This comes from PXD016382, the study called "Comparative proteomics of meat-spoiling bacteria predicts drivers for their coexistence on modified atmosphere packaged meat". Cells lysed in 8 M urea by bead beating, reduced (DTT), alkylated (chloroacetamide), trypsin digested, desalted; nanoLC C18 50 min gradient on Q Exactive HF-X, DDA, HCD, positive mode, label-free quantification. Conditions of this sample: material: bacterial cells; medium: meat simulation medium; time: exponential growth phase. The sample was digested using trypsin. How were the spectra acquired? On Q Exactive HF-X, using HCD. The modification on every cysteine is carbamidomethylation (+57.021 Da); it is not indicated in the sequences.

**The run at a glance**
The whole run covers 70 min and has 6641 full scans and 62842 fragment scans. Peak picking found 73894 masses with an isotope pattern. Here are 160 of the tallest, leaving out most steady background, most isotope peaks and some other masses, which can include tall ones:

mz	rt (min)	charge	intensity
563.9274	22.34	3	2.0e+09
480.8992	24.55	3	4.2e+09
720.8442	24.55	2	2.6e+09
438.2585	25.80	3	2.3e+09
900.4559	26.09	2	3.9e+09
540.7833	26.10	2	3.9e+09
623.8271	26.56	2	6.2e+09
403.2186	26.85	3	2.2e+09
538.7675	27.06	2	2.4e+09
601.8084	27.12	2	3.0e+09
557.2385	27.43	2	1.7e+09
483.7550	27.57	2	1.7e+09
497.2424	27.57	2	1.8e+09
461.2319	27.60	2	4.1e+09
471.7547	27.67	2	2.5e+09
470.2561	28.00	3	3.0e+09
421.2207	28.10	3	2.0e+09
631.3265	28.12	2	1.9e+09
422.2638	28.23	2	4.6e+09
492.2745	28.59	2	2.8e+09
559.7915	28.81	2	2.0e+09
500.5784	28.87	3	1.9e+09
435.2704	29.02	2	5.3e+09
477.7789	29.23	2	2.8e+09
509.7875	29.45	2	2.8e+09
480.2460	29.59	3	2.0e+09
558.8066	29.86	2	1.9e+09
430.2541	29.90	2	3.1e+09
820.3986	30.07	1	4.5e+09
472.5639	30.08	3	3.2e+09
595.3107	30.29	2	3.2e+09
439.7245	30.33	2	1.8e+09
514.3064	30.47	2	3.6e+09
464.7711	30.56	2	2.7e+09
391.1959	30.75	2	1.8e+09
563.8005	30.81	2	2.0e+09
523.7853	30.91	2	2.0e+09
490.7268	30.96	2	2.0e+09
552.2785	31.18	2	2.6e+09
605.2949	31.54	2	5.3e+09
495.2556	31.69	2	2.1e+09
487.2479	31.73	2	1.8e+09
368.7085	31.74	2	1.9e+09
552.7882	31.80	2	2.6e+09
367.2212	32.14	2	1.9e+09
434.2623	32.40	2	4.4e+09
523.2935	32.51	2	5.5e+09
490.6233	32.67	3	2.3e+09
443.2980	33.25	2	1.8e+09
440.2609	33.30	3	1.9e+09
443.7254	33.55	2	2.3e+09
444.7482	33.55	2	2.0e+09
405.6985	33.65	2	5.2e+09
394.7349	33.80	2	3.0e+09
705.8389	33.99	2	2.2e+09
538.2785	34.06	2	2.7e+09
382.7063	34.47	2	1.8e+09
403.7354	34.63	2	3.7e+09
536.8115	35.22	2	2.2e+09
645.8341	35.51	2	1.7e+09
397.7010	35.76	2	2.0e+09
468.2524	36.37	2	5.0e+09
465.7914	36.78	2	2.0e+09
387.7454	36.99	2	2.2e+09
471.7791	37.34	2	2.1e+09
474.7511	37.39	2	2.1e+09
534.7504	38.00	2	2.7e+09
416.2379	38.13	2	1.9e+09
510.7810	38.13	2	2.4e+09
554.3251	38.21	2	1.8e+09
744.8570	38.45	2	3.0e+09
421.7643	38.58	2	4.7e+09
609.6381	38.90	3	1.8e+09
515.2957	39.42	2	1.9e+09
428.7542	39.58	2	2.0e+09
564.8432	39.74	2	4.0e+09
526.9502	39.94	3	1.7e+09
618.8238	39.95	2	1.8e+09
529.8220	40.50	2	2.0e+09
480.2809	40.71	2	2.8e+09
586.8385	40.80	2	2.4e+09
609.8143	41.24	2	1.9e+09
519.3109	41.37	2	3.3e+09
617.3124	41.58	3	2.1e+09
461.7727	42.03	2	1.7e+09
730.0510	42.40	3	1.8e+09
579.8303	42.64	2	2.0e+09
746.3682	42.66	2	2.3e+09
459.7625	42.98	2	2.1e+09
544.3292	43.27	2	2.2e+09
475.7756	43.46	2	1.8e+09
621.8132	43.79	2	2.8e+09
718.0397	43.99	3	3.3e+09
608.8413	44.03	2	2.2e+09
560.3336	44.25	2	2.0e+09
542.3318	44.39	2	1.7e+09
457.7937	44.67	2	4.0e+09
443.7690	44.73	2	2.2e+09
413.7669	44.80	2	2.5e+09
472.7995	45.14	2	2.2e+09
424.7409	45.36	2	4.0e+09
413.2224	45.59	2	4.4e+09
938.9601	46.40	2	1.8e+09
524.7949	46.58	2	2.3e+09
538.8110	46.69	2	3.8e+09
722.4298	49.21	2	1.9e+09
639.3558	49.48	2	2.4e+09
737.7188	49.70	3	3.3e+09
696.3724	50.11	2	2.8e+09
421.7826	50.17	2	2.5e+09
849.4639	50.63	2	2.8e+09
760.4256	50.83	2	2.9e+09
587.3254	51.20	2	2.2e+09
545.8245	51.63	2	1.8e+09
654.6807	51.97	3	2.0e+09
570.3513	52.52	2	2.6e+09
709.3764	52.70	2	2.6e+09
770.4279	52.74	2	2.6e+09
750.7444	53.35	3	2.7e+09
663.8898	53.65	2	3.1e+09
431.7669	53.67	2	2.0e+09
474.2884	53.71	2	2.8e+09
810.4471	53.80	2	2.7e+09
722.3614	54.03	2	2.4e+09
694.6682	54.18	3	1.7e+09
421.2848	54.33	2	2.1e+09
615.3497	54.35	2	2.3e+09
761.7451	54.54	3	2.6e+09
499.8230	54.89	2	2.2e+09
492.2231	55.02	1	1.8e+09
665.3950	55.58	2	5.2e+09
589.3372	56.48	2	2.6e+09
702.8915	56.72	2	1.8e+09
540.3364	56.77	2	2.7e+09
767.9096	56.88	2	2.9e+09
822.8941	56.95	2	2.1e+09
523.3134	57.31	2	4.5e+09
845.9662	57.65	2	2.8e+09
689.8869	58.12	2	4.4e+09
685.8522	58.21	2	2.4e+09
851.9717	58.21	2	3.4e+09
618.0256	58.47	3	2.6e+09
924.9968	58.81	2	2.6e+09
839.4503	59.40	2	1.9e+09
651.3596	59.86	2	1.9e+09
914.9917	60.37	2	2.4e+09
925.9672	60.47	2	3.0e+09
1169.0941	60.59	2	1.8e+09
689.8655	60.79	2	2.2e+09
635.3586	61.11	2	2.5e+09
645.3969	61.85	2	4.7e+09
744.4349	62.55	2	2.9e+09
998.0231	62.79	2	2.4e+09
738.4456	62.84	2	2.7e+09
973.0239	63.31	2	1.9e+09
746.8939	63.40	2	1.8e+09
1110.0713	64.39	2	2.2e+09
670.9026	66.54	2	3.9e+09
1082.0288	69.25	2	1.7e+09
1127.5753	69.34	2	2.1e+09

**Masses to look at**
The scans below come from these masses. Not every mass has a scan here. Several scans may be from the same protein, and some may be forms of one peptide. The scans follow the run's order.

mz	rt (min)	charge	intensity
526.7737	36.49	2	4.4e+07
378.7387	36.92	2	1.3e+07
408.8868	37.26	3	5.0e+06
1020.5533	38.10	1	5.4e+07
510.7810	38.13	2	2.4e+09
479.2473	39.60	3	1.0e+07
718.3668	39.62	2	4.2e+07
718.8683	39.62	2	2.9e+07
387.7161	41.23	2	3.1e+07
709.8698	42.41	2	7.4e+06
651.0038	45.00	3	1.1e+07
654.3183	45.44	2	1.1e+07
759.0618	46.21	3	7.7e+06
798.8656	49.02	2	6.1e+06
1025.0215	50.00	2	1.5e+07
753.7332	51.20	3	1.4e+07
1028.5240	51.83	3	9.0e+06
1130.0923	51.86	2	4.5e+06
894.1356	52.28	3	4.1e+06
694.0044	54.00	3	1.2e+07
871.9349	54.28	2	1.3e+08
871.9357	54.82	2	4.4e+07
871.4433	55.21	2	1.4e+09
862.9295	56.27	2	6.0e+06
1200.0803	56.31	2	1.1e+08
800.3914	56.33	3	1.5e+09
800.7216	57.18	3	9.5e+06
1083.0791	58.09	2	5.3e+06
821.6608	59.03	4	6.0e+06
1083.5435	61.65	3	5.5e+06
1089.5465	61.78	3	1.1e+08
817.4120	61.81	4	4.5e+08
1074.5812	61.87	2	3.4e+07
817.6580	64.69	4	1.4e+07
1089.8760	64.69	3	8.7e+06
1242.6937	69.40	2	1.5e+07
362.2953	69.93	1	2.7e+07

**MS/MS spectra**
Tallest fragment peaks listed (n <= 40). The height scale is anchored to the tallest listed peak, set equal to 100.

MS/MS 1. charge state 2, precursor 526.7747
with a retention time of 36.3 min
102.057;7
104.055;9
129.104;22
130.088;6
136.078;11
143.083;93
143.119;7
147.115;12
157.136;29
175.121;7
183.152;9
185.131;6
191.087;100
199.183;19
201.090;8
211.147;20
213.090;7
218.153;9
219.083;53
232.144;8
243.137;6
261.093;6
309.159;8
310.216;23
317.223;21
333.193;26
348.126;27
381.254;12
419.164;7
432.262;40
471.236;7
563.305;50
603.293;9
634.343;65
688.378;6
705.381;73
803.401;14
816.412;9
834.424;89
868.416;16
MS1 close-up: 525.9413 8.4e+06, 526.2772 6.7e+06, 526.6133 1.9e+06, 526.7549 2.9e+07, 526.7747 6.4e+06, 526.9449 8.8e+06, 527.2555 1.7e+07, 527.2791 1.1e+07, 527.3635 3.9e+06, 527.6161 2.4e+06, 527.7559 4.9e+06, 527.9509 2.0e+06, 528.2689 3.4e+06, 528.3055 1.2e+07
Putative IDs:
1. AISDYQLDK (prob. 25%)
Source protein: Glycine betaine ABC transporter substrate-binding protein (RAK27_16960, A0AAW9K3H3), if the peptide is right
Identified fragments: 130.088: y1-17 | 136.078: imm(Y) | 147.115: y1 | 157.136: a2 | 185.131: b2 | 243.137: y4-18^2 | 868.416: y7

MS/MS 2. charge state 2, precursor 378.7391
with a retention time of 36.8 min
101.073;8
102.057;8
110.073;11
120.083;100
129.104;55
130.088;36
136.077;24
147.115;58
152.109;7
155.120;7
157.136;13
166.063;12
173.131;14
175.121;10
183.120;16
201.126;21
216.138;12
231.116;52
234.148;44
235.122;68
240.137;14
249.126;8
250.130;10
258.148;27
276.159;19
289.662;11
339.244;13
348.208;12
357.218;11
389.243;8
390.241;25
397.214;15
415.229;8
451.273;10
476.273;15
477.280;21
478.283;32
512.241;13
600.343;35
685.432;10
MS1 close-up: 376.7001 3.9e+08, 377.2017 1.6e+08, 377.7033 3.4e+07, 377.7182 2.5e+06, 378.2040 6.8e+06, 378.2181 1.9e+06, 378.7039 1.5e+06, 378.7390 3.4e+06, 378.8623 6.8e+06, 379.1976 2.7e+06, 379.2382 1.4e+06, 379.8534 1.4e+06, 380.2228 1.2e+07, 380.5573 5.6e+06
Putative IDs:
1. AIS(-h2o)LGVSK (prob. 85%)
Source protein: Class II fructose-bisphosphate aldolase (RAK27_14945, A0AAW9KCY8)
Identified fragments: 130.088: y1-17 | 147.115: y1 | 157.136: a2 | 216.138: y2-18 | 234.148: y2 | 390.241: y4 | 685.432: y7

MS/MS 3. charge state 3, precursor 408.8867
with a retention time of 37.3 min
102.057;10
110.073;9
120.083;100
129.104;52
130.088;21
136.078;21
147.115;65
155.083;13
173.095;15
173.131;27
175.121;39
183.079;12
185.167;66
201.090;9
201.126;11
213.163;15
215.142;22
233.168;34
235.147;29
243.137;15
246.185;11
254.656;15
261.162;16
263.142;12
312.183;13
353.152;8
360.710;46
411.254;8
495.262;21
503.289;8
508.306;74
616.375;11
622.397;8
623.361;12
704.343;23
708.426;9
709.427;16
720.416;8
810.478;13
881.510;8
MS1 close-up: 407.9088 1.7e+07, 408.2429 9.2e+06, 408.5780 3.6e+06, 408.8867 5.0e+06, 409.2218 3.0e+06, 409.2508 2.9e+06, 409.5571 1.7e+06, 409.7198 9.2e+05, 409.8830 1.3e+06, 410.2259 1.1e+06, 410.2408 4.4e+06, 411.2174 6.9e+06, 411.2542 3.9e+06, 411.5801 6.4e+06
Putative IDs:
1. FLEDPKGSFGK (prob. 99%)
Source protein: Glycine betaine ABC transporter substrate-binding protein (RAK27_16960, A0AAW9K3H3)
Identified fragments: 102.057: imm(E) | 120.083: imm(F) | 129.104: y1-18 | 130.088: y1-17 | 147.115: y1 | 233.168: a2 | 261.162: b2 | 312.183: y6^2 | 360.710: y7^2 | 495.262: y5 | 623.361: y6 | 720.416: y7

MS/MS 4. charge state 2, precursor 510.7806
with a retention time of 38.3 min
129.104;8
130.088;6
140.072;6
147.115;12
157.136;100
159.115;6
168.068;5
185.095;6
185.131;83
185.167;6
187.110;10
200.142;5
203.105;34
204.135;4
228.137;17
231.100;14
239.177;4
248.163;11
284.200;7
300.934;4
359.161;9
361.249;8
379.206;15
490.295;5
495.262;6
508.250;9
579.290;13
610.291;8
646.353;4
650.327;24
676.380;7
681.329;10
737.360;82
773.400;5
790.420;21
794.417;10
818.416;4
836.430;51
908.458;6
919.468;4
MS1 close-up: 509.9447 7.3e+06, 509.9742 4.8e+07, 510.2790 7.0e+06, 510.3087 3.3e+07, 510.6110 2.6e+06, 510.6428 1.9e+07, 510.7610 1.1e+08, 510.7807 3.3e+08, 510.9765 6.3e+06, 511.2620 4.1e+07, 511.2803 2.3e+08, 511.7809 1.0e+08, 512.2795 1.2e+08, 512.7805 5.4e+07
Putative IDs:
1. ALVSAAEMTK (prob. 99%)
Source protein: Class II fructose-bisphosphate aldolase (RAK27_14945, A0AAW9KCY8)
Identified fragments: 129.104: y1-18 | 130.088: y1-17 | 147.115: y1 | 157.136: a2 | 159.115: int VS-28 | 185.131: b2 | 187.110: int VS | 248.163: y2 | 284.200: b3 | 359.161: int SAAE | 379.206: y3 | 508.250: y4 | 579.290: y5 | 650.327: y6 | 737.360: y7 | 773.400: b8 | 818.416: y8-18 | 836.430: y8

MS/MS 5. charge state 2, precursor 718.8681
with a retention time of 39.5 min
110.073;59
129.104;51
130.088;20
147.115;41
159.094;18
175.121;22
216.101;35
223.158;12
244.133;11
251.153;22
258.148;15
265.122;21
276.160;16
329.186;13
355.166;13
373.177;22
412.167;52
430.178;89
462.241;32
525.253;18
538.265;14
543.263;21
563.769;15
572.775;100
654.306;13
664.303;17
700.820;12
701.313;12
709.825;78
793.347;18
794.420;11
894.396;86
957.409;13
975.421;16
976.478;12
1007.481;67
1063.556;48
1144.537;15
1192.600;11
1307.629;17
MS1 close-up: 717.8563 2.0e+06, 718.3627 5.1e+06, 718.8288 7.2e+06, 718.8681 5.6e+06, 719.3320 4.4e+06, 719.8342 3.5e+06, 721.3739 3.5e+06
Putative IDs:
1. KDEPTAYEVLDR as its M+1 isotope (prob. 90%)
Source protein: Glycine betaine ABC transporter substrate-binding protein (RAK27_16960, A0AAW9K3H3)
Identified fragments: 175.121: y1 | 244.133: b2 | 355.166: b3-18 | 373.177: b3 | 794.420: y6 | 1063.556: y9 | 1192.600: y10 | 1307.629: y11

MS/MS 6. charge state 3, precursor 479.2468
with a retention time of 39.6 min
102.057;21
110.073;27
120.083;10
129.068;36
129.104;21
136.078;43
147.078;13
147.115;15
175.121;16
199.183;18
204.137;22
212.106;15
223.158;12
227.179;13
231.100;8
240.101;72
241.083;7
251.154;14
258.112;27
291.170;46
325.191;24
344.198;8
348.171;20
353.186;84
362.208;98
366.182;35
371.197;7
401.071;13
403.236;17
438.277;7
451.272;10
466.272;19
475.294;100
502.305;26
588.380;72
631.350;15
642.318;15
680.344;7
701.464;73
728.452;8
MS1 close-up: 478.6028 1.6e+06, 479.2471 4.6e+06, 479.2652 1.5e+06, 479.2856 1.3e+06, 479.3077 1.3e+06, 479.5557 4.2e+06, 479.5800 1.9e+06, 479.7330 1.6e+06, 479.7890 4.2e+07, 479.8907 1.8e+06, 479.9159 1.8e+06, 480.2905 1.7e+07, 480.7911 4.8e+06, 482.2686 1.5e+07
Putative IDs:
1. KDEPTAYEVLDR (prob. 90%)
Source protein: Glycine betaine ABC transporter substrate-binding protein (RAK27_16960, A0AAW9K3H3)
Identified fragments: 102.057: imm(E) | 136.078: imm(Y) | 175.121: y1 | 403.236: y3 | 502.305: y4 | 631.350: y5 | 642.318: b6

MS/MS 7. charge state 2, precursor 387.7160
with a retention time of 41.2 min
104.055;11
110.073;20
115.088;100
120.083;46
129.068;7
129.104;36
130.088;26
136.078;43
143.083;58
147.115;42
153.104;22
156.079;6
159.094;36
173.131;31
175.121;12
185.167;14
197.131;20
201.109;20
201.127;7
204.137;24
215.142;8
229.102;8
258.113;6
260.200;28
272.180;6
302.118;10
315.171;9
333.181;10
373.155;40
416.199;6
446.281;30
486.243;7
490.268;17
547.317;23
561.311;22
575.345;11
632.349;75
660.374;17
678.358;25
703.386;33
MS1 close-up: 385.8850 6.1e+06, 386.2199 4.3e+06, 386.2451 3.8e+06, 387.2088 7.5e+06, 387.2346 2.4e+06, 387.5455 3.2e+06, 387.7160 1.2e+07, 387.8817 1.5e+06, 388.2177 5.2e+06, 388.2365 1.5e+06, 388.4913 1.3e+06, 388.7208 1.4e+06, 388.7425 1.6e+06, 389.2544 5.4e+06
Putative IDs:
1. AAADWLK (prob. 99%)
Source protein: Glycine betaine ABC transporter substrate-binding protein (RAK27_16960, A0AAW9K3H3)
Identified fragments: 115.088: a2 | 129.104: y1-18 | 130.088: y1-17 | 143.083: b2 | 147.115: y1 | 159.094: imm(W) | 258.113: int AAD | 260.200: y2 | 302.118: int DW | 373.155: int ADW | 446.281: y3 | 486.243: int ADWL | 561.311: y4 | 632.349: y5 | 703.386: y6

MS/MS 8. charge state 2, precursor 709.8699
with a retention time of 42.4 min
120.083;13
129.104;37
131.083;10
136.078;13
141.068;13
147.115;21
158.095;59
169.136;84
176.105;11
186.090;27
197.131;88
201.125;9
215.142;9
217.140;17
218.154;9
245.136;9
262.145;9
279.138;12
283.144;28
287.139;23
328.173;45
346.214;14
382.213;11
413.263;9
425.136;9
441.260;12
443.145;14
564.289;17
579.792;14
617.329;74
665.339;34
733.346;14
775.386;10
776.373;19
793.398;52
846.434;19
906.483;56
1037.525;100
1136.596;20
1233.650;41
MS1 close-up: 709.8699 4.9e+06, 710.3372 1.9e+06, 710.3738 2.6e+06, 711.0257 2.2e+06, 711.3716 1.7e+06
Putative IDs:
1. NAPVMIQTSMGAAK (prob. 99%)
Source protein: Class II fructose-bisphosphate aldolase (RAK27_14945, A0AAW9KCY8)
Identified fragments: 129.104: y1-18 | 147.115: y1 | 158.095: a2 | 169.136: int PV-28 | 186.090: b2 | 197.131: int PV | 201.125: y2-17 | 217.140: int MI-28 | 218.154: y2 | 245.136: int MI | 283.144: b3 | 328.173: int PVM | 346.214: y4 | 382.213: b4 | 441.260: int PVMI | 564.289: y6 | 617.329: y12^2 | 665.339: y7 | 775.386: y8-18 | 776.373: y8-17 | 793.398: y8 | 906.483: y9 | 1037.525: y10 | 1136.596: y11 | 1233.650: y12

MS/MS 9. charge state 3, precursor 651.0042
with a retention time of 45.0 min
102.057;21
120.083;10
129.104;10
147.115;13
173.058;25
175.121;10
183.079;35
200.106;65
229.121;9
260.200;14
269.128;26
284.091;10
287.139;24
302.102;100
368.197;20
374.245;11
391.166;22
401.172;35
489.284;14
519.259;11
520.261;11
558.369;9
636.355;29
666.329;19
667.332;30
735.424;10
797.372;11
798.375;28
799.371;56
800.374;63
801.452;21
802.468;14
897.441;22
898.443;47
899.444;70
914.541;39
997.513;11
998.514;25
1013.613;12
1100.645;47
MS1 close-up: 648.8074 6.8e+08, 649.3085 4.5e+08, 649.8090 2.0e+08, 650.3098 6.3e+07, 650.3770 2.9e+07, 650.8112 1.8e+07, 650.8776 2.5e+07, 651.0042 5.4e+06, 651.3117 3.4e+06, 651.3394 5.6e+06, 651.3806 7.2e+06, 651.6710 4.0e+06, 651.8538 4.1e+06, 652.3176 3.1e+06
Putative IDs:
1. KINVNTECQEVFAAATR (prob. 90%)
Source protein: Class II fructose-bisphosphate aldolase (RAK27_14945, A0AAW9KCY8)
Identified fragments: 102.057: imm(E) | 120.083: imm(F) | 175.121: y1 | 489.284: y5 | 636.355: y6 | 735.424: y7

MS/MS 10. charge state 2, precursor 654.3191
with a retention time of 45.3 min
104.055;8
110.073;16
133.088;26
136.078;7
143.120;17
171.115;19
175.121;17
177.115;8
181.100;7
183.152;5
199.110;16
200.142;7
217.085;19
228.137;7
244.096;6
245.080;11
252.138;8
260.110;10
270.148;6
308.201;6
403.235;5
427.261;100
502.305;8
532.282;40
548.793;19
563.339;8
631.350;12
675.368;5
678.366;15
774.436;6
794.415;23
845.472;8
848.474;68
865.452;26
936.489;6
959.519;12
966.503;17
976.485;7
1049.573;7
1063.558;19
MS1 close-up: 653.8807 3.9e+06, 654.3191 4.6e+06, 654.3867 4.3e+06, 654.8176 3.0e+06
Relative to scan 6, the neutral mass is about 128.09 Da lighter. The peaks in common include scan 6's y1, y3, y4 and y5.
Putative IDs:
1. DEPTAYEVLDR (prob. 99%)
Source protein: Glycine betaine ABC transporter substrate-binding protein (RAK27_16960, A0AAW9K3H3)
Identified fragments: 136.078: imm(Y) | 175.121: y1 | 217.085: a2 | 245.080: b2 | 252.138: int PTA-18 | 270.148: int PTA | 403.235: y3 | 502.305: y4 | 532.282: y9^2 | 631.350: y5 | 794.415: y6 | 865.452: y7 | 966.503: y8 | 1063.558: y9

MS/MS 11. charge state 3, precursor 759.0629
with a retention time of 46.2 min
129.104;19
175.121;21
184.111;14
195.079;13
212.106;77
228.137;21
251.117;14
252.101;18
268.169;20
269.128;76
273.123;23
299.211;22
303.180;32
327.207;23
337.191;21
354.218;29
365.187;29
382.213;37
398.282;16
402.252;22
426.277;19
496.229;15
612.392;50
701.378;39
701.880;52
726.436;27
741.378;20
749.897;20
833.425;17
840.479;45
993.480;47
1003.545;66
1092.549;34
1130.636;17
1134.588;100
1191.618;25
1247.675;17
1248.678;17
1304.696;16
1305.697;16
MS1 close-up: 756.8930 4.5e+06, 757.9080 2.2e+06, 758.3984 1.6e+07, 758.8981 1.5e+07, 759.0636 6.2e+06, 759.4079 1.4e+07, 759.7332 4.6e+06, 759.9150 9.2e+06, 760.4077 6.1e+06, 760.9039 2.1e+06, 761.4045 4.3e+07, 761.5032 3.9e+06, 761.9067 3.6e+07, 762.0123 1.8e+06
Putative IDs:
1. AILEGAQASNAPVM(ox)IQTSMGAAK (prob. 40%)
2. AILEGAQASNAPVMIQTSM(ox)GAAK (prob. 15%)
Localization is not certain.
Source protein: Class II fructose-bisphosphate aldolase (RAK27_14945, A0AAW9KCY8), if the peptide is right
Identified fragments for the first candidate: none

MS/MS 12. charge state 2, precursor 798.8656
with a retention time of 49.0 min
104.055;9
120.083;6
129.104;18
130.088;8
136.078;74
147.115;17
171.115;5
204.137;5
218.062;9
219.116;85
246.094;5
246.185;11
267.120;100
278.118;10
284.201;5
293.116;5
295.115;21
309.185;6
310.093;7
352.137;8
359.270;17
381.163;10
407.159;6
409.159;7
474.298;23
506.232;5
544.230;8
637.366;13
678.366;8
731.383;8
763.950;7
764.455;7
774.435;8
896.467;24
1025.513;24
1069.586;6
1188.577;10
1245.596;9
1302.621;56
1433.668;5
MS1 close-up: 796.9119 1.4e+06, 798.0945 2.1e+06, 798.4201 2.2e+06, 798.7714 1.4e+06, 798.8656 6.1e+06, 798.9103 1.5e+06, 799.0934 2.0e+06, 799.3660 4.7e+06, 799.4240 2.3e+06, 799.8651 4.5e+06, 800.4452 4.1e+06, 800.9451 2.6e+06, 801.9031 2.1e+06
Putative IDs:
1. YMGGYEVCYN(deam)LVK (prob. 99%)
Source protein: Class II fructose-bisphosphate aldolase (RAK27_14945, A0AAW9KCY8)
Identified fragments: 104.055: imm(M) | 129.104: y1-18 | 130.088: y1-17 | 136.078: imm(Y) | 147.115: y1 | 246.094: int MGG | 246.185: y2 | 267.120: a2 | 278.118: int GGY | 293.116: int YE | 295.115: b2 | 352.137: b3 | 359.270: y3 | 381.163: a4 | 407.159: int GGYE | 409.159: b4 | 474.298: y4 | 637.366: y5 | 896.467: y7 | 1025.513: y8 | 1188.577: y9 | 1245.596: y10 | 1302.621: y11 | 1433.668: y12

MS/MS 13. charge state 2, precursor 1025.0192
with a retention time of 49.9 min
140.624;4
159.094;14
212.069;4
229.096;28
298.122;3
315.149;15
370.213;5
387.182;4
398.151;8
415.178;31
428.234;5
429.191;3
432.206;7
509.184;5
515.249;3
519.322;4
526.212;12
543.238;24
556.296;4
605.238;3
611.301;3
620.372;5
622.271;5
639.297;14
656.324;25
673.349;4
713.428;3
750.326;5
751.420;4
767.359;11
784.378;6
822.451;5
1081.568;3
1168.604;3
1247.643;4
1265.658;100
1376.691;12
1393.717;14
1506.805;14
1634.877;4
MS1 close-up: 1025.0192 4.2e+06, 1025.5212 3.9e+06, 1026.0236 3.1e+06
Putative IDs:
1. NNWQLQPSSTAAMTSTLAK (prob. 99%)
Source protein: Glycine betaine ABC transporter substrate-binding protein (RAK27_16960, A0AAW9K3H3)
Identified fragments: 159.094: imm(W) | 212.069: b2-17 | 229.096: b2 | 315.149: int WQ | 370.213: int QLQ | 387.182: a3 | 398.151: b3-17 | 415.178: b3 | 428.234: int WQL | 429.191: int NWQ | 519.322: y5 | 526.212: b4-17 | 543.238: b4 | 556.296: int WQLQ | 620.372: y6 | 639.297: b5-17 | 656.324: b5 | 767.359: b6-17 | 784.378: b6 | 822.451: y8 | 1081.568: y11 | 1168.604: y12 | 1247.643: y13-18 | 1265.658: y13 | 1376.691: y14-17 | 1393.717: y14 | 1506.805: y15 | 1634.877: y16

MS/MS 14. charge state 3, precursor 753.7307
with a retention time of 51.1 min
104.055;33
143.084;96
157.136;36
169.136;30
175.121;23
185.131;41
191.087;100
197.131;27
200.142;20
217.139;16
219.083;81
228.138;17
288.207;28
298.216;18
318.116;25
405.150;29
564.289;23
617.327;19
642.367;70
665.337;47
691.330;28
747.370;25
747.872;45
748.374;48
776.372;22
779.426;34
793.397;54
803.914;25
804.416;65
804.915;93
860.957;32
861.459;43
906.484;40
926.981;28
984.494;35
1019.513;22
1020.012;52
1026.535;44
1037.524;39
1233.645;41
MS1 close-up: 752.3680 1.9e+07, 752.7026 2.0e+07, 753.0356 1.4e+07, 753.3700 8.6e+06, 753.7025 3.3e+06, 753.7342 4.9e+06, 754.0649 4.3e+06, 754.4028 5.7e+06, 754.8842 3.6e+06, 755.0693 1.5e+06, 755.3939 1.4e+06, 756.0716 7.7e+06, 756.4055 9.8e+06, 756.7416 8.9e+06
Against scan 8, this peptide measures about 840.45 Da heavier. Recurring here: that scan's y6, y7, y8, y9, y10, y12 and y12^2. Moved by the same mass: that scan's b2 to 1026.535 (b11 here).
Putative IDs:
1. AILEGAQASNAPVMIQTSMGAAK (prob. 90%)
Source protein: Class II fructose-bisphosphate aldolase (RAK27_14945, A0AAW9KCY8)
Identified fragments: 104.055: imm(M) | 157.136: a2 | 185.131: b2 | 200.142: y2-18 | 298.216: b3 | 564.289: y6 | 617.327: y12^2 | 665.337: y7 | 776.372: y8-17 | 793.397: y8 | 906.484: y9 | 1019.513: y10-18 | 1026.535: b11 | 1037.524: y10 | 1233.645: y12

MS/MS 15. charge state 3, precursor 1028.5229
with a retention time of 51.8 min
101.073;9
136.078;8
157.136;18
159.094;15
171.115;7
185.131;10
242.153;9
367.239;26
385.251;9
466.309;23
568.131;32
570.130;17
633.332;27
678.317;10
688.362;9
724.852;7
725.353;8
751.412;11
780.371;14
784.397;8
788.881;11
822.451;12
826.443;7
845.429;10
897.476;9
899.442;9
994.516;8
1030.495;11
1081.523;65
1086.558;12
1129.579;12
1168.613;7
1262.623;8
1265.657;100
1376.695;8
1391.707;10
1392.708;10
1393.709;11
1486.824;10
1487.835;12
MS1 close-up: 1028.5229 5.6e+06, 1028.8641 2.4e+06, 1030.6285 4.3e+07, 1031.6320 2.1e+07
Putative IDs:
1. AISDYQLDKNNWQLQPSSTAAMTSTLAK as its M+1 isotope (prob. 90%)
Source protein: Glycine betaine ABC transporter substrate-binding protein (RAK27_16960, A0AAW9K3H3)
Identified fragments: 101.073: imm(Q) | 136.078: imm(Y) | 157.136: a2 | 159.094: imm(W) | 185.131: b2 | 242.153: int QL | 633.332: y13^2 | 678.317: b6 | 688.362: y14-18^2 | 724.852: b12^2 | 725.353: b12^2 iso1 | 751.412: y7 | 780.371: b13-17^2 | 788.881: b13^2 | 822.451: y8 | 845.429: b14^2 | 1168.613: y12 | 1262.623: b11 | 1265.657: y13 | 1376.695: y14-17 | 1393.709: y14

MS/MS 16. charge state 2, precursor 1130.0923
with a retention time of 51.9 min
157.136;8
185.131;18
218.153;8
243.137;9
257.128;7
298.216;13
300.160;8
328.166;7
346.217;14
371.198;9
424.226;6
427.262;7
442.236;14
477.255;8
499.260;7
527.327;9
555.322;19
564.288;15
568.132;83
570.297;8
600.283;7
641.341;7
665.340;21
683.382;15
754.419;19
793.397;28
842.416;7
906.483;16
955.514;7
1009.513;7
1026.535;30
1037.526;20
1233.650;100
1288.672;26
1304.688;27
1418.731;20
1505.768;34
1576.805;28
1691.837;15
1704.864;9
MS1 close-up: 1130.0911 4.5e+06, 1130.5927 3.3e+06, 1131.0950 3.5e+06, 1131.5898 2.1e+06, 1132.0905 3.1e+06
Same neutral mass as scan 14, in a different charge state. Shared peaks include scan 14's b3, b11, y6, y7, y8, y9, y10 and y12.
Putative IDs:
1. AILEGAQASNAPVMIQTSMGAAK (prob. 99%)
Source protein: Class II fructose-bisphosphate aldolase (RAK27_14945, A0AAW9KCY8)
Identified fragments: 157.136: a2 | 185.131: b2 | 218.153: y2 | 243.137: int LE | 257.128: int GAQ | 298.216: b3 | 300.160: int LEG | 328.166: int GAQA | 346.217: y4 | 371.198: int LEGA | 427.262: b4 | 477.255: y5 | 527.327: a6 | 555.322: b6 | 564.288: y6 | 665.340: y7 | 683.382: b7 | 754.419: b8 | 793.397: y8 | 906.483: y9 | 1009.513: b11-17 | 1026.535: b11 | 1037.526: y10 | 1233.650: y12 | 1304.688: y13 | 1418.731: y14 | 1505.768: y15 | 1576.805: y16 | 1704.864: y17

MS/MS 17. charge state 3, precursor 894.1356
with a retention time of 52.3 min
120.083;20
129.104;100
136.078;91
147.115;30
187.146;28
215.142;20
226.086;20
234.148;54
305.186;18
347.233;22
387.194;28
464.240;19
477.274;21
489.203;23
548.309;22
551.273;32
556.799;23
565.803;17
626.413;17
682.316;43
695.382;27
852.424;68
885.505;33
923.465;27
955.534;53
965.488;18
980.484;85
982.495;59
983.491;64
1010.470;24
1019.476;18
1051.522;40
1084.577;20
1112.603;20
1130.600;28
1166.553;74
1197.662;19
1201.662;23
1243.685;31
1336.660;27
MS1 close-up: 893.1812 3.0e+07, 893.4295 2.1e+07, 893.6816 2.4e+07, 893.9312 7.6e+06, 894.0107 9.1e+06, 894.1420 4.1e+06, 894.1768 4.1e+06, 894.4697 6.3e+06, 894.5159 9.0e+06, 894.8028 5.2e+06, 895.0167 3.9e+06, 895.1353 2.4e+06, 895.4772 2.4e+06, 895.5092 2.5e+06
Putative IDs:
1. KPVGEQINYTITGIDAGAGIMSSTEK (prob. 90%)
Source protein: Glycine betaine ABC transporter substrate-binding protein (RAK27_16960, A0AAW9K3H3)
Identified fragments: 129.104: y1-18 | 136.078: imm(Y) | 147.115: y1 | 187.146: int TI-28 | 215.142: int TI | 387.194: int TGID | 464.240: y4 | 551.273: y5 | 556.799: b10-18^2 | 565.803: b10^2 | 682.316: y6 | 852.424: y8 | 923.465: y9 | 980.484: y10 | 1051.522: y11 | 1130.600: b10 | 1166.553: y12 | 1243.685: b11 | 1336.660: y14
Further peaks fit a co-eluting peptide: ENSTDTATKEDGGKLPEFDYTSSLGTEFATAASK [z=4] - 234.148: y2 | 305.186: y3 | 477.274: y5 | 548.309: y6 | 695.382: y7 | 982.495: y10

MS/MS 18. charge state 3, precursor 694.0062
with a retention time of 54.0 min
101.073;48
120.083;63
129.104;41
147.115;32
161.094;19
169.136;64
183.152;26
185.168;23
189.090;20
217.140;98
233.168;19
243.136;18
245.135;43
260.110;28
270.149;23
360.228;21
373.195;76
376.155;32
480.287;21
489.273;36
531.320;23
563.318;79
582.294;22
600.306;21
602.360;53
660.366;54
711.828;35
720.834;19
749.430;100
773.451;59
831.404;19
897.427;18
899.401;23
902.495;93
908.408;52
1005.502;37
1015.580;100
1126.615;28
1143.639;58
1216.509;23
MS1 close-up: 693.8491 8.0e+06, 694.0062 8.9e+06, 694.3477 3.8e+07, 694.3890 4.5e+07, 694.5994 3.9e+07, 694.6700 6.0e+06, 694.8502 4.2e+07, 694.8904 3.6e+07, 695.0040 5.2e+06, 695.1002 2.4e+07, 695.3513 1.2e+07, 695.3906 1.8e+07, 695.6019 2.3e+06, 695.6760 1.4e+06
Putative IDs:
1. TSVMFDGSHLPFEENLEK (prob. 60%)
Source protein: Class II fructose-bisphosphate aldolase (RAK27_14945, A0AAW9KCY8), if the peptide is right
Identified fragments: 120.083: imm(F) | 147.115: y1 | 161.094: a2 | 189.090: b2 | 243.136: y4-18^2 | 270.149: b3-18 | 831.404: y14^2 | 1005.502: y8

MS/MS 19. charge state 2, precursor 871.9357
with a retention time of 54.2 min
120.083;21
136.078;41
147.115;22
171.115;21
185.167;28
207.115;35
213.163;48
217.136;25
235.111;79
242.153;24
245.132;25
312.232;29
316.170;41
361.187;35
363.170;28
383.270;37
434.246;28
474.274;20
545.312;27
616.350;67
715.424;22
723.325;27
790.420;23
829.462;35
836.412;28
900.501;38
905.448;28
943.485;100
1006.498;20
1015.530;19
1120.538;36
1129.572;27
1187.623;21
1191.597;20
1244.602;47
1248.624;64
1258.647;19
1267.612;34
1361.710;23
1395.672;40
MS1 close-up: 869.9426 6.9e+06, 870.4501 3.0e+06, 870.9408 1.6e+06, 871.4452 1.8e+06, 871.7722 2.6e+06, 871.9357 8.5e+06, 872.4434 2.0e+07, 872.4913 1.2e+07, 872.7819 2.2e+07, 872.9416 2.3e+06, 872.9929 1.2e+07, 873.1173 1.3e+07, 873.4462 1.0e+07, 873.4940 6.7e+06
Putative IDs:
1. YAIGAFNTN(deam)NLEWTK (prob. 95%)
Source protein: Class II fructose-bisphosphate aldolase (RAK27_14945, A0AAW9KCY8)
Identified fragments: 120.083: imm(F) | 136.078: imm(Y) | 147.115: y1 | 207.115: a2 | 235.111: b2 | 242.153: int AIG | 363.170: int FNT | 434.246: y3 | 790.420: y6 | 905.448: y7 | 1006.498: y8 | 1120.538: y9 | 1267.612: y10 | 1395.672: y12

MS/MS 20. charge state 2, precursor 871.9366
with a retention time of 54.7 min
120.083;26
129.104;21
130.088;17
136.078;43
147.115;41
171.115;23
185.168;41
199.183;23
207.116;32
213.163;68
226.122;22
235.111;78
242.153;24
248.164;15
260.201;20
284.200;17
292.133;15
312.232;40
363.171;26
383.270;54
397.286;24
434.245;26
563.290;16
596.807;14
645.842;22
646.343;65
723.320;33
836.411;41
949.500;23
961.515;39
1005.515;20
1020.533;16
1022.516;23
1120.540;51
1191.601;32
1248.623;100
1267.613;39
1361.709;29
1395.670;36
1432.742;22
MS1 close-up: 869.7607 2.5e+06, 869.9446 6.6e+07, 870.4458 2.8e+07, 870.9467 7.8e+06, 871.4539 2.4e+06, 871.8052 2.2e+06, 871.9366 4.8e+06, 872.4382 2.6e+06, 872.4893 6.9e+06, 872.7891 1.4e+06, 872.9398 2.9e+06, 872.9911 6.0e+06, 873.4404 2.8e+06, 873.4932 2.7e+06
The same precursor as scan 19 and at about the same time. A modification may sit on another residue here, which would move the fragments between the two sites. The peaks in common include that scan's b2, y1, y3, y9, y10 and y12.
Putative IDs:
1. YAIGAFN(deam)TNNLEWTK (prob. 95%)
Source protein: Class II fructose-bisphosphate aldolase (RAK27_14945, A0AAW9KCY8)
Identified fragments: 120.083: imm(F) | 129.104: y1-18 | 130.088: y1-17 | 136.078: imm(Y) | 147.115: y1 | 207.116: a2 | 235.111: b2 | 242.153: int AIG | 248.164: y2 | 434.245: y3 | 563.290: y4 | 1005.515: y8 | 1120.540: y9 | 1267.613: y10 | 1395.670: y12

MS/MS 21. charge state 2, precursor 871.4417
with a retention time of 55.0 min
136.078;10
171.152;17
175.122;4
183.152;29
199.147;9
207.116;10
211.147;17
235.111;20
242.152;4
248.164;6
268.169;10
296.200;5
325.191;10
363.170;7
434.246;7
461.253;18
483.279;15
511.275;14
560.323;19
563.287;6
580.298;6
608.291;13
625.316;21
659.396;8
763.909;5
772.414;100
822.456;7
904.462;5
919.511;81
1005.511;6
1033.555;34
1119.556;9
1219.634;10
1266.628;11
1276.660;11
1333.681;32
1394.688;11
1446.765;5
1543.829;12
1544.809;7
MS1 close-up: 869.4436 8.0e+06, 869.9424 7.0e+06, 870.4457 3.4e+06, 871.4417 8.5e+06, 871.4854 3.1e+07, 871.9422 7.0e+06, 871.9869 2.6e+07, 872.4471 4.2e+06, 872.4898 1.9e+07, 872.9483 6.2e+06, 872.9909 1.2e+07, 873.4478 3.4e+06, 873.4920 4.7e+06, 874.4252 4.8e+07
Relative to scan 19, this peptide measures about 0.99 Da lighter. Shared peaks include scan 19's b2 and y3. Shifted by that mass: that scan's y7 to 904.462, y8 to 1005.511, y9 to 1119.556, y10 to 1266.628, y12 to 1394.688.
Putative IDs:
1. YAIGAFNTNNLEWTK (prob. 99%)
Source protein: Class II fructose-bisphosphate aldolase (RAK27_14945, A0AAW9KCY8)
Identified fragments: 136.078: imm(Y) | 207.116: a2 | 235.111: b2 | 248.164: y2 | 434.246: y3 | 563.287: y4 | 772.414: y6-18 | 904.462: y7 | 1005.511: y8 | 1119.556: y9 | 1266.628: y10 | 1394.688: y12
Further peaks fit a co-eluting peptide: VVPLGGWNPYVVSAQR [z=2] - 175.122: y1 | 199.147: b2 | 296.200: b3 | 461.253: y4 | 560.323: y5 | 659.396: y6 | 822.456: y7 | 919.511: y8 | 1033.555: y9 | 1219.634: y10 | 1276.660: y11 | 1333.681: y12 | 1446.765: y13 | 1543.829: y14

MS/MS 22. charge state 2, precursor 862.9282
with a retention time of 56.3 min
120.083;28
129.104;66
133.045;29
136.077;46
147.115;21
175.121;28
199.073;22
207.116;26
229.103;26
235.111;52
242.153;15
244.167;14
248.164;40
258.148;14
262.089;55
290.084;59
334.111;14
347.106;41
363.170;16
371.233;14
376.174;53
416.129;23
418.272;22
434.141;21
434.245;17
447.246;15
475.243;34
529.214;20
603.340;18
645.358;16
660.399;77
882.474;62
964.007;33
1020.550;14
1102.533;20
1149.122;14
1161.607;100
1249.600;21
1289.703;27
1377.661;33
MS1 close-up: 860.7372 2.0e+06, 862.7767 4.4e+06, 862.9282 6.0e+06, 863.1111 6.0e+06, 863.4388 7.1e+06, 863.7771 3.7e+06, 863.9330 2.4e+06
Putative IDs:
1. YAIGAFNTN(-nh3)NLEWTK (prob. 25%)
2. YAIGAFN(-nh3)TNNLEWTK (prob. 25%)
3. YAIGAFNTNN(-nh3)LEWTK (prob. 25%)
Localization is not certain.
Source protein: Class II fructose-bisphosphate aldolase (RAK27_14945, A0AAW9KCY8), if the peptide is right
Identified fragments for the first candidate: 120.083: imm(F) | 129.104: y1-18 | 136.077: imm(Y) | 147.115: y1 | 207.116: a2 | 235.111: b2 | 242.153: int AIG | 248.164: y2 | 363.170: int FNT | 434.245: y3 | 1102.533: y9 | 1249.600: y10 | 1377.661: y12

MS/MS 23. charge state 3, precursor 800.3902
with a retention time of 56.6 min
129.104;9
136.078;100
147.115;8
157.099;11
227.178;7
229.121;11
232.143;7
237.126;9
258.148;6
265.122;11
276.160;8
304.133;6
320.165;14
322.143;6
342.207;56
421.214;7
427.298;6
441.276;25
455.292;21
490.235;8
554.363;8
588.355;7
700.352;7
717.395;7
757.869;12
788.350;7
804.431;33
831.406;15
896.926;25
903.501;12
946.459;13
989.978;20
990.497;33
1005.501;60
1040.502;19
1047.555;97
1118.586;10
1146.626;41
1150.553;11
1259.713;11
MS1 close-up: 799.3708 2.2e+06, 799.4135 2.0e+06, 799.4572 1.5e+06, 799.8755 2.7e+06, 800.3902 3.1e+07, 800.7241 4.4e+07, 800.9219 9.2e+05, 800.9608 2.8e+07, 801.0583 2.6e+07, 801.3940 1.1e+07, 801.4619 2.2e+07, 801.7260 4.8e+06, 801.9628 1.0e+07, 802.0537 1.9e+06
Putative IDs:
1. VGYTSVMFDGSHLPFEENLEK (prob. 99%)
Source protein: Class II fructose-bisphosphate aldolase (RAK27_14945, A0AAW9KCY8)
Identified fragments: 129.104: a2 | 136.078: imm(Y) | 147.115: y1 | 157.099: b2 | 237.126: int YT-28 | 258.148: y2-18 | 265.122: int YT | 276.160: y2 | 304.133: int GYT-18 | 320.165: b3 | 322.143: int GYT | 421.214: b4 | 490.235: b5-18 | 700.352: y12^2 | 757.869: y13^2 | 831.406: y14^2 | 896.926: y15^2 | 946.459: y16^2 | 989.978: y17^2 | 1005.501: y8 | 1040.502: y18^2 | 1118.586: y9 | 1150.553: y20^2

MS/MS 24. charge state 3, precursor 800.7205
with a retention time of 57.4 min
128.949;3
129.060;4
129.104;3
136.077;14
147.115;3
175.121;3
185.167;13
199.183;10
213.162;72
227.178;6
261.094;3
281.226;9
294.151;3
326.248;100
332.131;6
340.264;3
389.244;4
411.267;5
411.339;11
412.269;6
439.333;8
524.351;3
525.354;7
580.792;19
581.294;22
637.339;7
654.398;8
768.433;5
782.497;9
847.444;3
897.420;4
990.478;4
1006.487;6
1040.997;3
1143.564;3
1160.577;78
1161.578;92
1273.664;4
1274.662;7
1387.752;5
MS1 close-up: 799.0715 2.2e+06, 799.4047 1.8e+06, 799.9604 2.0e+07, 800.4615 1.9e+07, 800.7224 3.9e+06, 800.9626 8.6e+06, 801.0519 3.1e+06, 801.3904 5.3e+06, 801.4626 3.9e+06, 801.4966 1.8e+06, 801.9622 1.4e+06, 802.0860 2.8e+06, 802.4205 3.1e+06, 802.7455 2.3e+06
Compared with scan 23, this peptide measures about 0.99 Da heavier. The peaks in common include scan 23's y1. Shifted by that mass, divided by the ion's charge: scan 23's y8 to 1006.487, y15^2 to 897.420, y17^2 to 990.478, y18^2 to 1040.997.
Putative IDs:
1. VGYTSVMFDGSHLPFEEN(deam)LEK (prob. 75%)
Source protein: Class II fructose-bisphosphate aldolase (RAK27_14945, A0AAW9KCY8), if the peptide is right
Identified fragments: 129.104: a2 | 136.077: imm(Y) | 147.115: y1 | 389.244: y3 | 897.420: y15^2 | 990.478: y17^2 | 1006.487: y8 | 1040.997: y18^2

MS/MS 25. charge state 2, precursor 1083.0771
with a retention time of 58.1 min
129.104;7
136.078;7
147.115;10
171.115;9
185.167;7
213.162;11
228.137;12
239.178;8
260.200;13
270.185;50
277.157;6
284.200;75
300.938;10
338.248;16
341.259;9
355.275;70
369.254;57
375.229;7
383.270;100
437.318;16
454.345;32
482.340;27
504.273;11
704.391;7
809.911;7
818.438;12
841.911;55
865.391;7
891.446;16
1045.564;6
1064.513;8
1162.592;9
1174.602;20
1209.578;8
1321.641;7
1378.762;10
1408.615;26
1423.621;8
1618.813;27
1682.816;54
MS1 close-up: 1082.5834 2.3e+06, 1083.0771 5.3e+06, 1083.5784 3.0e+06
Putative IDs:
1. LGLVVPTYM(ox)ENINSIEDLK as its M+1 isotope (prob. 99%)
Source protein: Glycine betaine ABC transporter substrate-binding protein (RAK27_16960, A0AAW9K3H3)
Identified fragments: 129.104: y1-18 | 136.078: imm(Y) | 147.115: y1 | 171.115: b2 | 185.167: int LV-28 | 213.162: int LV | 228.137: int NI | 260.200: y2 | 270.185: int GLV | 284.200: b3 | 355.275: a4 | 369.254: int GLVV | 375.229: y3 | 383.270: b4 | 454.345: a5 | 482.340: b5 | 504.273: y4 | 704.391: y6 | 809.911: y14-64^2 | 818.438: y7 | 841.911: y14^2 | 891.446: y15^2 | 1045.564: y9 | 1174.602: y10 | 1321.641: y11 | 1618.813: y14-64 | 1682.816: y14

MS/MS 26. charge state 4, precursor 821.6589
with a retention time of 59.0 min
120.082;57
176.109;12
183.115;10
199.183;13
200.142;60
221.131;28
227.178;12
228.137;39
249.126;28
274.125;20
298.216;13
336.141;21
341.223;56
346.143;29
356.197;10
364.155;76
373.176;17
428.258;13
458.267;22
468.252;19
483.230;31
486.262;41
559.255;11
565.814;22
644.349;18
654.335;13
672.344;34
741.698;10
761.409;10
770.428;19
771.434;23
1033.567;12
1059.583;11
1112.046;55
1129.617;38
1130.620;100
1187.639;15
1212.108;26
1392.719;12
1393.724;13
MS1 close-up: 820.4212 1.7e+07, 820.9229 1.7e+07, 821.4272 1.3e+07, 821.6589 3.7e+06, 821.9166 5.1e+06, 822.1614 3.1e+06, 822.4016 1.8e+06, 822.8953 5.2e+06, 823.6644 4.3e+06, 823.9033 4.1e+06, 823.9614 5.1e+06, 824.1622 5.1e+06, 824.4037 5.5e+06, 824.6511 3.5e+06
Putative IDs:
1. NLIDSM(ox)GITVPVALHLDHGDYEDALECIR as its M+1 isotope (prob. 60%)
Source protein: Class II fructose-bisphosphate aldolase (RAK27_14945, A0AAW9KCY8), if the peptide is right
Identified fragments: 200.142: a2 | 228.137: b2 | 341.223: b3 | 741.698: y19^3 | 761.409: y6 | 1112.046: y19^2 | 1212.108: y21^2

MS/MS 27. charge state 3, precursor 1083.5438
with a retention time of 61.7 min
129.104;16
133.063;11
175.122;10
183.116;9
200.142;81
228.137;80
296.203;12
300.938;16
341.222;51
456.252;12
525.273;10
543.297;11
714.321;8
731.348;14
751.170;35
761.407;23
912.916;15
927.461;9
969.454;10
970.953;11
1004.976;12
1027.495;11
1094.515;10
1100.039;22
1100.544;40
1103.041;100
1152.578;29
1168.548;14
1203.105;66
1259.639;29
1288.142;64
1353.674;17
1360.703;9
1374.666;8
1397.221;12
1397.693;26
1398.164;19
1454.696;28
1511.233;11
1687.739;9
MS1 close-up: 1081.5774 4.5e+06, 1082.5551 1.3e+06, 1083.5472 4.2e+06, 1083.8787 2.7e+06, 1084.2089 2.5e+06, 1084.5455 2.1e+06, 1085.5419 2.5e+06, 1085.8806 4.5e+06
Putative IDs:
1. NLIDSMGITVPVALHLD(-h2o)HGDYEDALECIR (prob. 45%)
2. NLIDSMGITVPVALHLDHGD(-h2o)YEDALECIR (prob. 45%)
Localization is not certain.
Source protein: Class II fructose-bisphosphate aldolase (RAK27_14945, A0AAW9KCY8)
Identified fragments for the first candidate: 175.122: y1 | 200.142: a2 | 228.137: b2 | 296.203: int VPV | 341.222: b3 | 456.252: b4 | 525.273: b5-18 | 714.321: b7-17 | 731.348: b7 | 761.407: y6 | 912.916: y15^2 | 927.461: b9-18 | 969.454: y16^2 | 1004.976: y17^2 | 1094.515: y19-17^2 | 1103.041: y19^2 | 1152.578: y20^2 | 1168.548: y9 | 1203.105: y21^2 | 1259.639: y22^2 | 1288.142: y23^2 | 1353.674: y24^2 | 1454.696: y26^2 | 1511.233: y27^2

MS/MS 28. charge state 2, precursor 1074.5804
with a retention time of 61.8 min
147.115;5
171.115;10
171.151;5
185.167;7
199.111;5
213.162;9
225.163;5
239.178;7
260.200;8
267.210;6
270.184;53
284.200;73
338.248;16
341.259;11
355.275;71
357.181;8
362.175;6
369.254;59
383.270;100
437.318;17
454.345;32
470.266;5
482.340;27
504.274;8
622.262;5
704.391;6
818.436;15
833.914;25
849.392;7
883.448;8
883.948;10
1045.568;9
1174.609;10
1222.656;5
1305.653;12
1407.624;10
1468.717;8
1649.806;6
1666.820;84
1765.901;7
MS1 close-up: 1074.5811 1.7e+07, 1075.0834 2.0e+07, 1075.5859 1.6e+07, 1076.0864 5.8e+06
Putative IDs:
1. LGLVVPTYMENINSIEDLK (prob. 99%)
Source protein: Glycine betaine ABC transporter substrate-binding protein (RAK27_16960, A0AAW9K3H3)
Identified fragments: 147.115: y1 | 171.115: b2 | 185.167: int LV-28 | 199.111: int PT | 213.162: int LV | 260.200: y2 | 270.184: int GLV | 284.200: b3 | 355.275: a4 | 357.181: int ENI | 362.175: int PTY | 369.254: int GLVV | 383.270: b4 | 454.345: a5 | 482.340: b5 | 504.274: y4 | 622.262: int PTYME | 704.391: y6 | 818.436: y7 | 833.914: y14^2 | 883.448: y15^2 | 883.948: y15^2 iso1 | 1045.568: y9 | 1174.609: y10 | 1305.653: y11 | 1468.717: y12 | 1649.806: y14-17 | 1666.820: y14 | 1765.901: y15

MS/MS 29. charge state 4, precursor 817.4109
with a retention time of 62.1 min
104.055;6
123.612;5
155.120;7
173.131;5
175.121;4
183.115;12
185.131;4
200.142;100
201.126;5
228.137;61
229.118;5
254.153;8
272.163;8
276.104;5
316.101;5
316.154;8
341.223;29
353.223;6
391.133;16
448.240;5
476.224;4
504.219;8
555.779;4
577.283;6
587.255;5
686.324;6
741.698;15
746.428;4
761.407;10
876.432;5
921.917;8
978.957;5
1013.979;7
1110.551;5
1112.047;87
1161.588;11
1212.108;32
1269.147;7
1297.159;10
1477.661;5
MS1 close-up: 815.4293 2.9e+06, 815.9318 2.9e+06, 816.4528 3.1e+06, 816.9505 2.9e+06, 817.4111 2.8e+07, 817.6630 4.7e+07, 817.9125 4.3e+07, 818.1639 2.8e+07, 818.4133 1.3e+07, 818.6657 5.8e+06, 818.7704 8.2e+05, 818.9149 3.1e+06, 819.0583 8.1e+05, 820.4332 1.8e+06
Putative IDs:
1. NLIDSMGITVPVALHLDHGDYEDALECIR (prob. 90%)
Source protein: Class II fructose-bisphosphate aldolase (RAK27_14945, A0AAW9KCY8)
Identified fragments: 104.055: imm(M) | 173.131: int TV-28 | 175.121: y1 | 183.115: int TV-18 | 185.131: int AL | 200.142: a2 | 201.126: int TV | 228.137: b2 | 254.153: int GIT-18 | 272.163: int GIT | 276.104: int SMG | 316.154: int IDS | 341.223: b3 | 391.133: int DSMG | 448.240: y3 | 577.283: y4 | 741.698: y19^3 | 761.407: y6 | 876.432: y7 | 921.917: y15^2 | 1013.979: y17^2 | 1112.047: y19^2 | 1161.588: y20^2 | 1212.108: y21^2 | 1297.159: y23^2 | 1477.661: y12

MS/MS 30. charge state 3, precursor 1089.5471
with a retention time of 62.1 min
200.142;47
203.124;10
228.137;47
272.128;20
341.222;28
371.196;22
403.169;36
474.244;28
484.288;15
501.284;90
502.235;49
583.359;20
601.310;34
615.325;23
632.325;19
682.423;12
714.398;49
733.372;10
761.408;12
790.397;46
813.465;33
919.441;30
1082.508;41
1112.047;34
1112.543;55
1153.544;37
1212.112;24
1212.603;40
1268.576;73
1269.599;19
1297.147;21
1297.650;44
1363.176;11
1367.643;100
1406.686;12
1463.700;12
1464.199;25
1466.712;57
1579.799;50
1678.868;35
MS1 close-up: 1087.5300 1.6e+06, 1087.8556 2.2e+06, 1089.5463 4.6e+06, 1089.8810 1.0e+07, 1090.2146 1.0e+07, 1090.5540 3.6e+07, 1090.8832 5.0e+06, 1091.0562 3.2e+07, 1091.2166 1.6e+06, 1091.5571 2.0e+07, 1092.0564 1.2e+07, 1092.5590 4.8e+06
The same neutral mass as scan 29, in a different charge state and at about the same time. Shared peaks include that scan's b2, b3, y6, y19^2, y21^2 and y23^2.
Putative IDs:
1. NLIDSMGITVPVALHLDHGDYEDALECIR (prob. 60%)
Source protein: Class II fructose-bisphosphate aldolase (RAK27_14945, A0AAW9KCY8), if the peptide is right
Identified fragments: 200.142: a2 | 228.137: b2 | 341.222: b3 | 761.408: y6 | 1112.047: y19^2 | 1112.543: y19^2 iso1 | 1212.112: y21^2 | 1212.603: y21^2 iso1 | 1297.147: y23^2 | 1297.650: y23^2 iso1 | 1463.700: y26^2 | 1464.199: y26^2 iso1
Further peaks fit a co-eluting peptide: MVDGVVLVVDAYEGTMPQTR [z=2] - 403.169: b4 | 501.284: y4 | 601.310: b6 | 632.325: y5 | 714.398: b7 | 733.372: y6 | 790.397: y7 | 813.465: b8 | 919.441: y8 | 1082.508: y9 | 1153.544: y10 | 1268.576: y11 | 1367.643: y12 | 1466.712: y13 | 1579.799: y14 | 1678.868: y15

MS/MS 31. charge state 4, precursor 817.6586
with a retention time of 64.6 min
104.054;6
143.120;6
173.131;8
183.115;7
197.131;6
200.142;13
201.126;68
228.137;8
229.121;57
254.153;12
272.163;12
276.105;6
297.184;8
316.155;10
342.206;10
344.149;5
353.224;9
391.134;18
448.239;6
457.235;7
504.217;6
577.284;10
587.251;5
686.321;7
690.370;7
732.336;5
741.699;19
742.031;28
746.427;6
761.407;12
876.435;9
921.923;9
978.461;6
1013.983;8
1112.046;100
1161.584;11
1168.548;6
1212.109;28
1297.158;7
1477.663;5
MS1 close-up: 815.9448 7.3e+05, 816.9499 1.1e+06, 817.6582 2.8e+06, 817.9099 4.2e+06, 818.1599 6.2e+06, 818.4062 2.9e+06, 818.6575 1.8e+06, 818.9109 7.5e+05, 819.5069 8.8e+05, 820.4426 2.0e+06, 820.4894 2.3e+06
Against scan 29, this peptide measures about 0.99 Da heavier. Shared peaks include scan 29's y12, y15^2, y17^2, y19^2, y19^3, y20^2, y21^2 and y23^2. Shifted by that mass: that scan's b2 to 229.121, b3 to 342.206.
Putative IDs:
1. N(deam)LIDSMGITVPVALHLDHGDYEDALECIR (prob. 95%)
Source protein: Class II fructose-bisphosphate aldolase (RAK27_14945, A0AAW9KCY8)
Identified fragments: 104.054: imm(M) | 197.131: int VP | 201.126: a2 | 229.121: b2 | 254.153: int GIT-18 | 272.163: int GIT | 276.105: int SMG | 316.155: int IDS | 342.206: b3 | 391.134: int DSMG | 448.239: y3 | 457.235: b4 | 577.284: y4 | 690.370: y5 | 732.336: b7 | 741.699: y19^3 | 742.031: y19^3 iso1 | 761.407: y6 | 876.435: y7 | 921.923: y15^2 | 978.461: y16^2 | 1013.983: y17^2 | 1112.046: y19^2 | 1161.584: y20^2 | 1168.548: y9 | 1212.109: y21^2 | 1297.158: y23^2 | 1477.663: y12

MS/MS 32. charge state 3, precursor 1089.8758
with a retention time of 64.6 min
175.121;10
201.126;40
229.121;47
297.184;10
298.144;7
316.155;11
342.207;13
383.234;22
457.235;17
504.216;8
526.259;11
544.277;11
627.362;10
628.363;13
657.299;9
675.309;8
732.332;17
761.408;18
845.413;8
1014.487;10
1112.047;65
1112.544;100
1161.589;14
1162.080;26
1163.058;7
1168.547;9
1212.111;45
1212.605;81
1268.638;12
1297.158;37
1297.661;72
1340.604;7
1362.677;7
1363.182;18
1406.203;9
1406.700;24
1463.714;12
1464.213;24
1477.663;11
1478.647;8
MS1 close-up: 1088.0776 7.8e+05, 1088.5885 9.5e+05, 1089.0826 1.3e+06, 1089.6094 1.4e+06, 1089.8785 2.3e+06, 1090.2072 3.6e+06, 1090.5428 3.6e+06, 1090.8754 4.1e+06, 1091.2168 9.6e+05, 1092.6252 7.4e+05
Same neutral mass as scan 31, in a different charge state and at about the same time. The peaks in common include that scan's b7, y6, y9, y12, y19^2, y20^2, y21^2 and y23^2.
Putative IDs:
1. N(deam)LIDSMGITVPVALHLDHGDYEDALECIR (prob. 90%)
Source protein: Class II fructose-bisphosphate aldolase (RAK27_14945, A0AAW9KCY8)
Identified fragments: 175.121: y1 | 201.126: a2 | 229.121: b2 | 298.144: int IDS-18 | 316.155: int IDS | 342.207: b3 | 457.235: b4 | 526.259: b5-18 | 657.299: b6-18 | 675.309: b6 | 732.332: b7 | 761.408: y6 | 845.413: b8 | 1112.047: y19^2 | 1112.544: y19^2 iso1 | 1161.589: y20^2 | 1168.547: y9 | 1212.111: y21^2 | 1212.605: y21^2 iso1 | 1268.638: y22^2 | 1297.158: y23^2 | 1297.661: y23^2 iso1 | 1340.604: y11 | 1362.677: y24^2 | 1363.182: y24^2 iso1 | 1406.203: y25^2 | 1406.700: y25^2 iso1 | 1463.714: y26^2 | 1464.213: y26^2 iso1 | 1477.663: y12

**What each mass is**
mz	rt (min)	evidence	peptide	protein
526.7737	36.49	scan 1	AISDYQLDK (only a guess)	Glycine betaine ABC transporter substrate-binding protein (A0AAW9K3H3), if the peptide is right
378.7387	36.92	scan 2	AIS(-h2o)LGVSK	Class II fructose-bisphosphate aldolase (A0AAW9KCY8)
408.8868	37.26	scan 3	FLEDPKGSFGK	Glycine betaine ABC transporter substrate-binding protein (A0AAW9K3H3)
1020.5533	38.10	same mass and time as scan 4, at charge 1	ALVSAAEMTK	Class II fructose-bisphosphate aldolase (A0AAW9KCY8)
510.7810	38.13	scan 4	ALVSAAEMTK	Class II fructose-bisphosphate aldolase (A0AAW9KCY8)
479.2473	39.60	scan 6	KDEPTAYEVLDR	Glycine betaine ABC transporter substrate-binding protein (A0AAW9K3H3)
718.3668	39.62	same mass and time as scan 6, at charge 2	KDEPTAYEVLDR	Glycine betaine ABC transporter substrate-binding protein (A0AAW9K3H3)
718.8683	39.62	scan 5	KDEPTAYEVLDR as its M+1 isotope	Glycine betaine ABC transporter substrate-binding protein (A0AAW9K3H3)
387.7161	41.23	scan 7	AAADWLK	Glycine betaine ABC transporter substrate-binding protein (A0AAW9K3H3)
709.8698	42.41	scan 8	NAPVMIQTSMGAAK	Class II fructose-bisphosphate aldolase (A0AAW9KCY8)
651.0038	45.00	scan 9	KINVNTECQEVFAAATR	Class II fructose-bisphosphate aldolase (A0AAW9KCY8)
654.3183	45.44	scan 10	DEPTAYEVLDR	Glycine betaine ABC transporter substrate-binding protein (A0AAW9K3H3)
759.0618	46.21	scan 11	AILEGAQASNAPVM(ox)IQTSMGAAK (only a guess)	Class II fructose-bisphosphate aldolase (A0AAW9KCY8), if the peptide is right
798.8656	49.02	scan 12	YMGGYEVCYN(deam)LVK	Class II fructose-bisphosphate aldolase (A0AAW9KCY8)
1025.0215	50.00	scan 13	NNWQLQPSSTAAMTSTLAK	Glycine betaine ABC transporter substrate-binding protein (A0AAW9K3H3)
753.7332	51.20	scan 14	AILEGAQASNAPVMIQTSMGAAK	Class II fructose-bisphosphate aldolase (A0AAW9KCY8)
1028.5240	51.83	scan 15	AISDYQLDKNNWQLQPSSTAAMTSTLAK as its M+1 isotope	Glycine betaine ABC transporter substrate-binding protein (A0AAW9K3H3)
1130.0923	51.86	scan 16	AILEGAQASNAPVMIQTSMGAAK	Class II fructose-bisphosphate aldolase (A0AAW9KCY8)
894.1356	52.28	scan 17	KPVGEQINYTITGIDAGAGIMSSTEK	Glycine betaine ABC transporter substrate-binding protein (A0AAW9K3H3)
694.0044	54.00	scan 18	TSVMFDGSHLPFEENLEK (uncertain)	Class II fructose-bisphosphate aldolase (A0AAW9KCY8), if the peptide is right
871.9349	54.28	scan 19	YAIGAFNTN(deam)NLEWTK	Class II fructose-bisphosphate aldolase (A0AAW9KCY8)
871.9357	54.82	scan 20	YAIGAFN(deam)TNNLEWTK	Class II fructose-bisphosphate aldolase (A0AAW9KCY8)
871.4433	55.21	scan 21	YAIGAFNTNNLEWTK	Class II fructose-bisphosphate aldolase (A0AAW9KCY8)
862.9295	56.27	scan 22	YAIGAFNTN(-nh3)NLEWTK (only a guess)	Class II fructose-bisphosphate aldolase (A0AAW9KCY8), if the peptide is right
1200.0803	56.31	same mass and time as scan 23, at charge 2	VGYTSVMFDGSHLPFEENLEK	Class II fructose-bisphosphate aldolase (A0AAW9KCY8)
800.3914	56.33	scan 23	VGYTSVMFDGSHLPFEENLEK	Class II fructose-bisphosphate aldolase (A0AAW9KCY8)
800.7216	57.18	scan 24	VGYTSVMFDGSHLPFEEN(deam)LEK (uncertain)	Class II fructose-bisphosphate aldolase (A0AAW9KCY8), if the peptide is right
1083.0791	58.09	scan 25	LGLVVPTYM(ox)ENINSIEDLK as its M+1 isotope	Glycine betaine ABC transporter substrate-binding protein (A0AAW9K3H3)
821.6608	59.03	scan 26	NLIDSM(ox)GITVPVALHLDHGDYEDALECIR as its M+1 isotope (uncertain)	Class II fructose-bisphosphate aldolase (A0AAW9KCY8), if the peptide is right
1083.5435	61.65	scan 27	NLIDSMGITVPVALHLD(-h2o)HGDYEDALECIR (site uncertain)	Class II fructose-bisphosphate aldolase (A0AAW9KCY8)
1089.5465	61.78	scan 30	NLIDSMGITVPVALHLDHGDYEDALECIR (uncertain)	Class II fructose-bisphosphate aldolase (A0AAW9KCY8), if the peptide is right
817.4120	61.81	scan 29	NLIDSMGITVPVALHLDHGDYEDALECIR	Class II fructose-bisphosphate aldolase (A0AAW9KCY8)
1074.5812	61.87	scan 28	LGLVVPTYMENINSIEDLK	Glycine betaine ABC transporter substrate-binding protein (A0AAW9K3H3)
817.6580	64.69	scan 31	N(deam)LIDSMGITVPVALHLDHGDYEDALECIR	Class II fructose-bisphosphate aldolase (A0AAW9KCY8)
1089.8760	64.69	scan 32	N(deam)LIDSMGITVPVALHLDHGDYEDALECIR	Class II fructose-bisphosphate aldolase (A0AAW9KCY8)
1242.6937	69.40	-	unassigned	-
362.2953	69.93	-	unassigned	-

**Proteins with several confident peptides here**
- Scans 2, 4, 8, 9, 12, 14, 16, 19, 20, 21, 23, 27, 29, 31 and 32: 9 peptides of Class II fructose-bisphosphate aldolase (RAK27_14945, A0AAW9KCY8). These scans cover residues 2-11, 18-118 and 221-244 of its 288 residues. Scans 11, 18, 22, 24, 26 and 30 may belong here too.
- Scans 3, 5, 6, 7, 10, 13, 15, 17, 25 and 28: 8 peptides of Glycine betaine ABC transporter substrate-binding protein (RAK27_16960, A0AAW9K3H3). These scans cover residues 31-84, 110-120, 134-145, 169-175 and 278-296 of its 296 residues. Scan 1 may belong here too.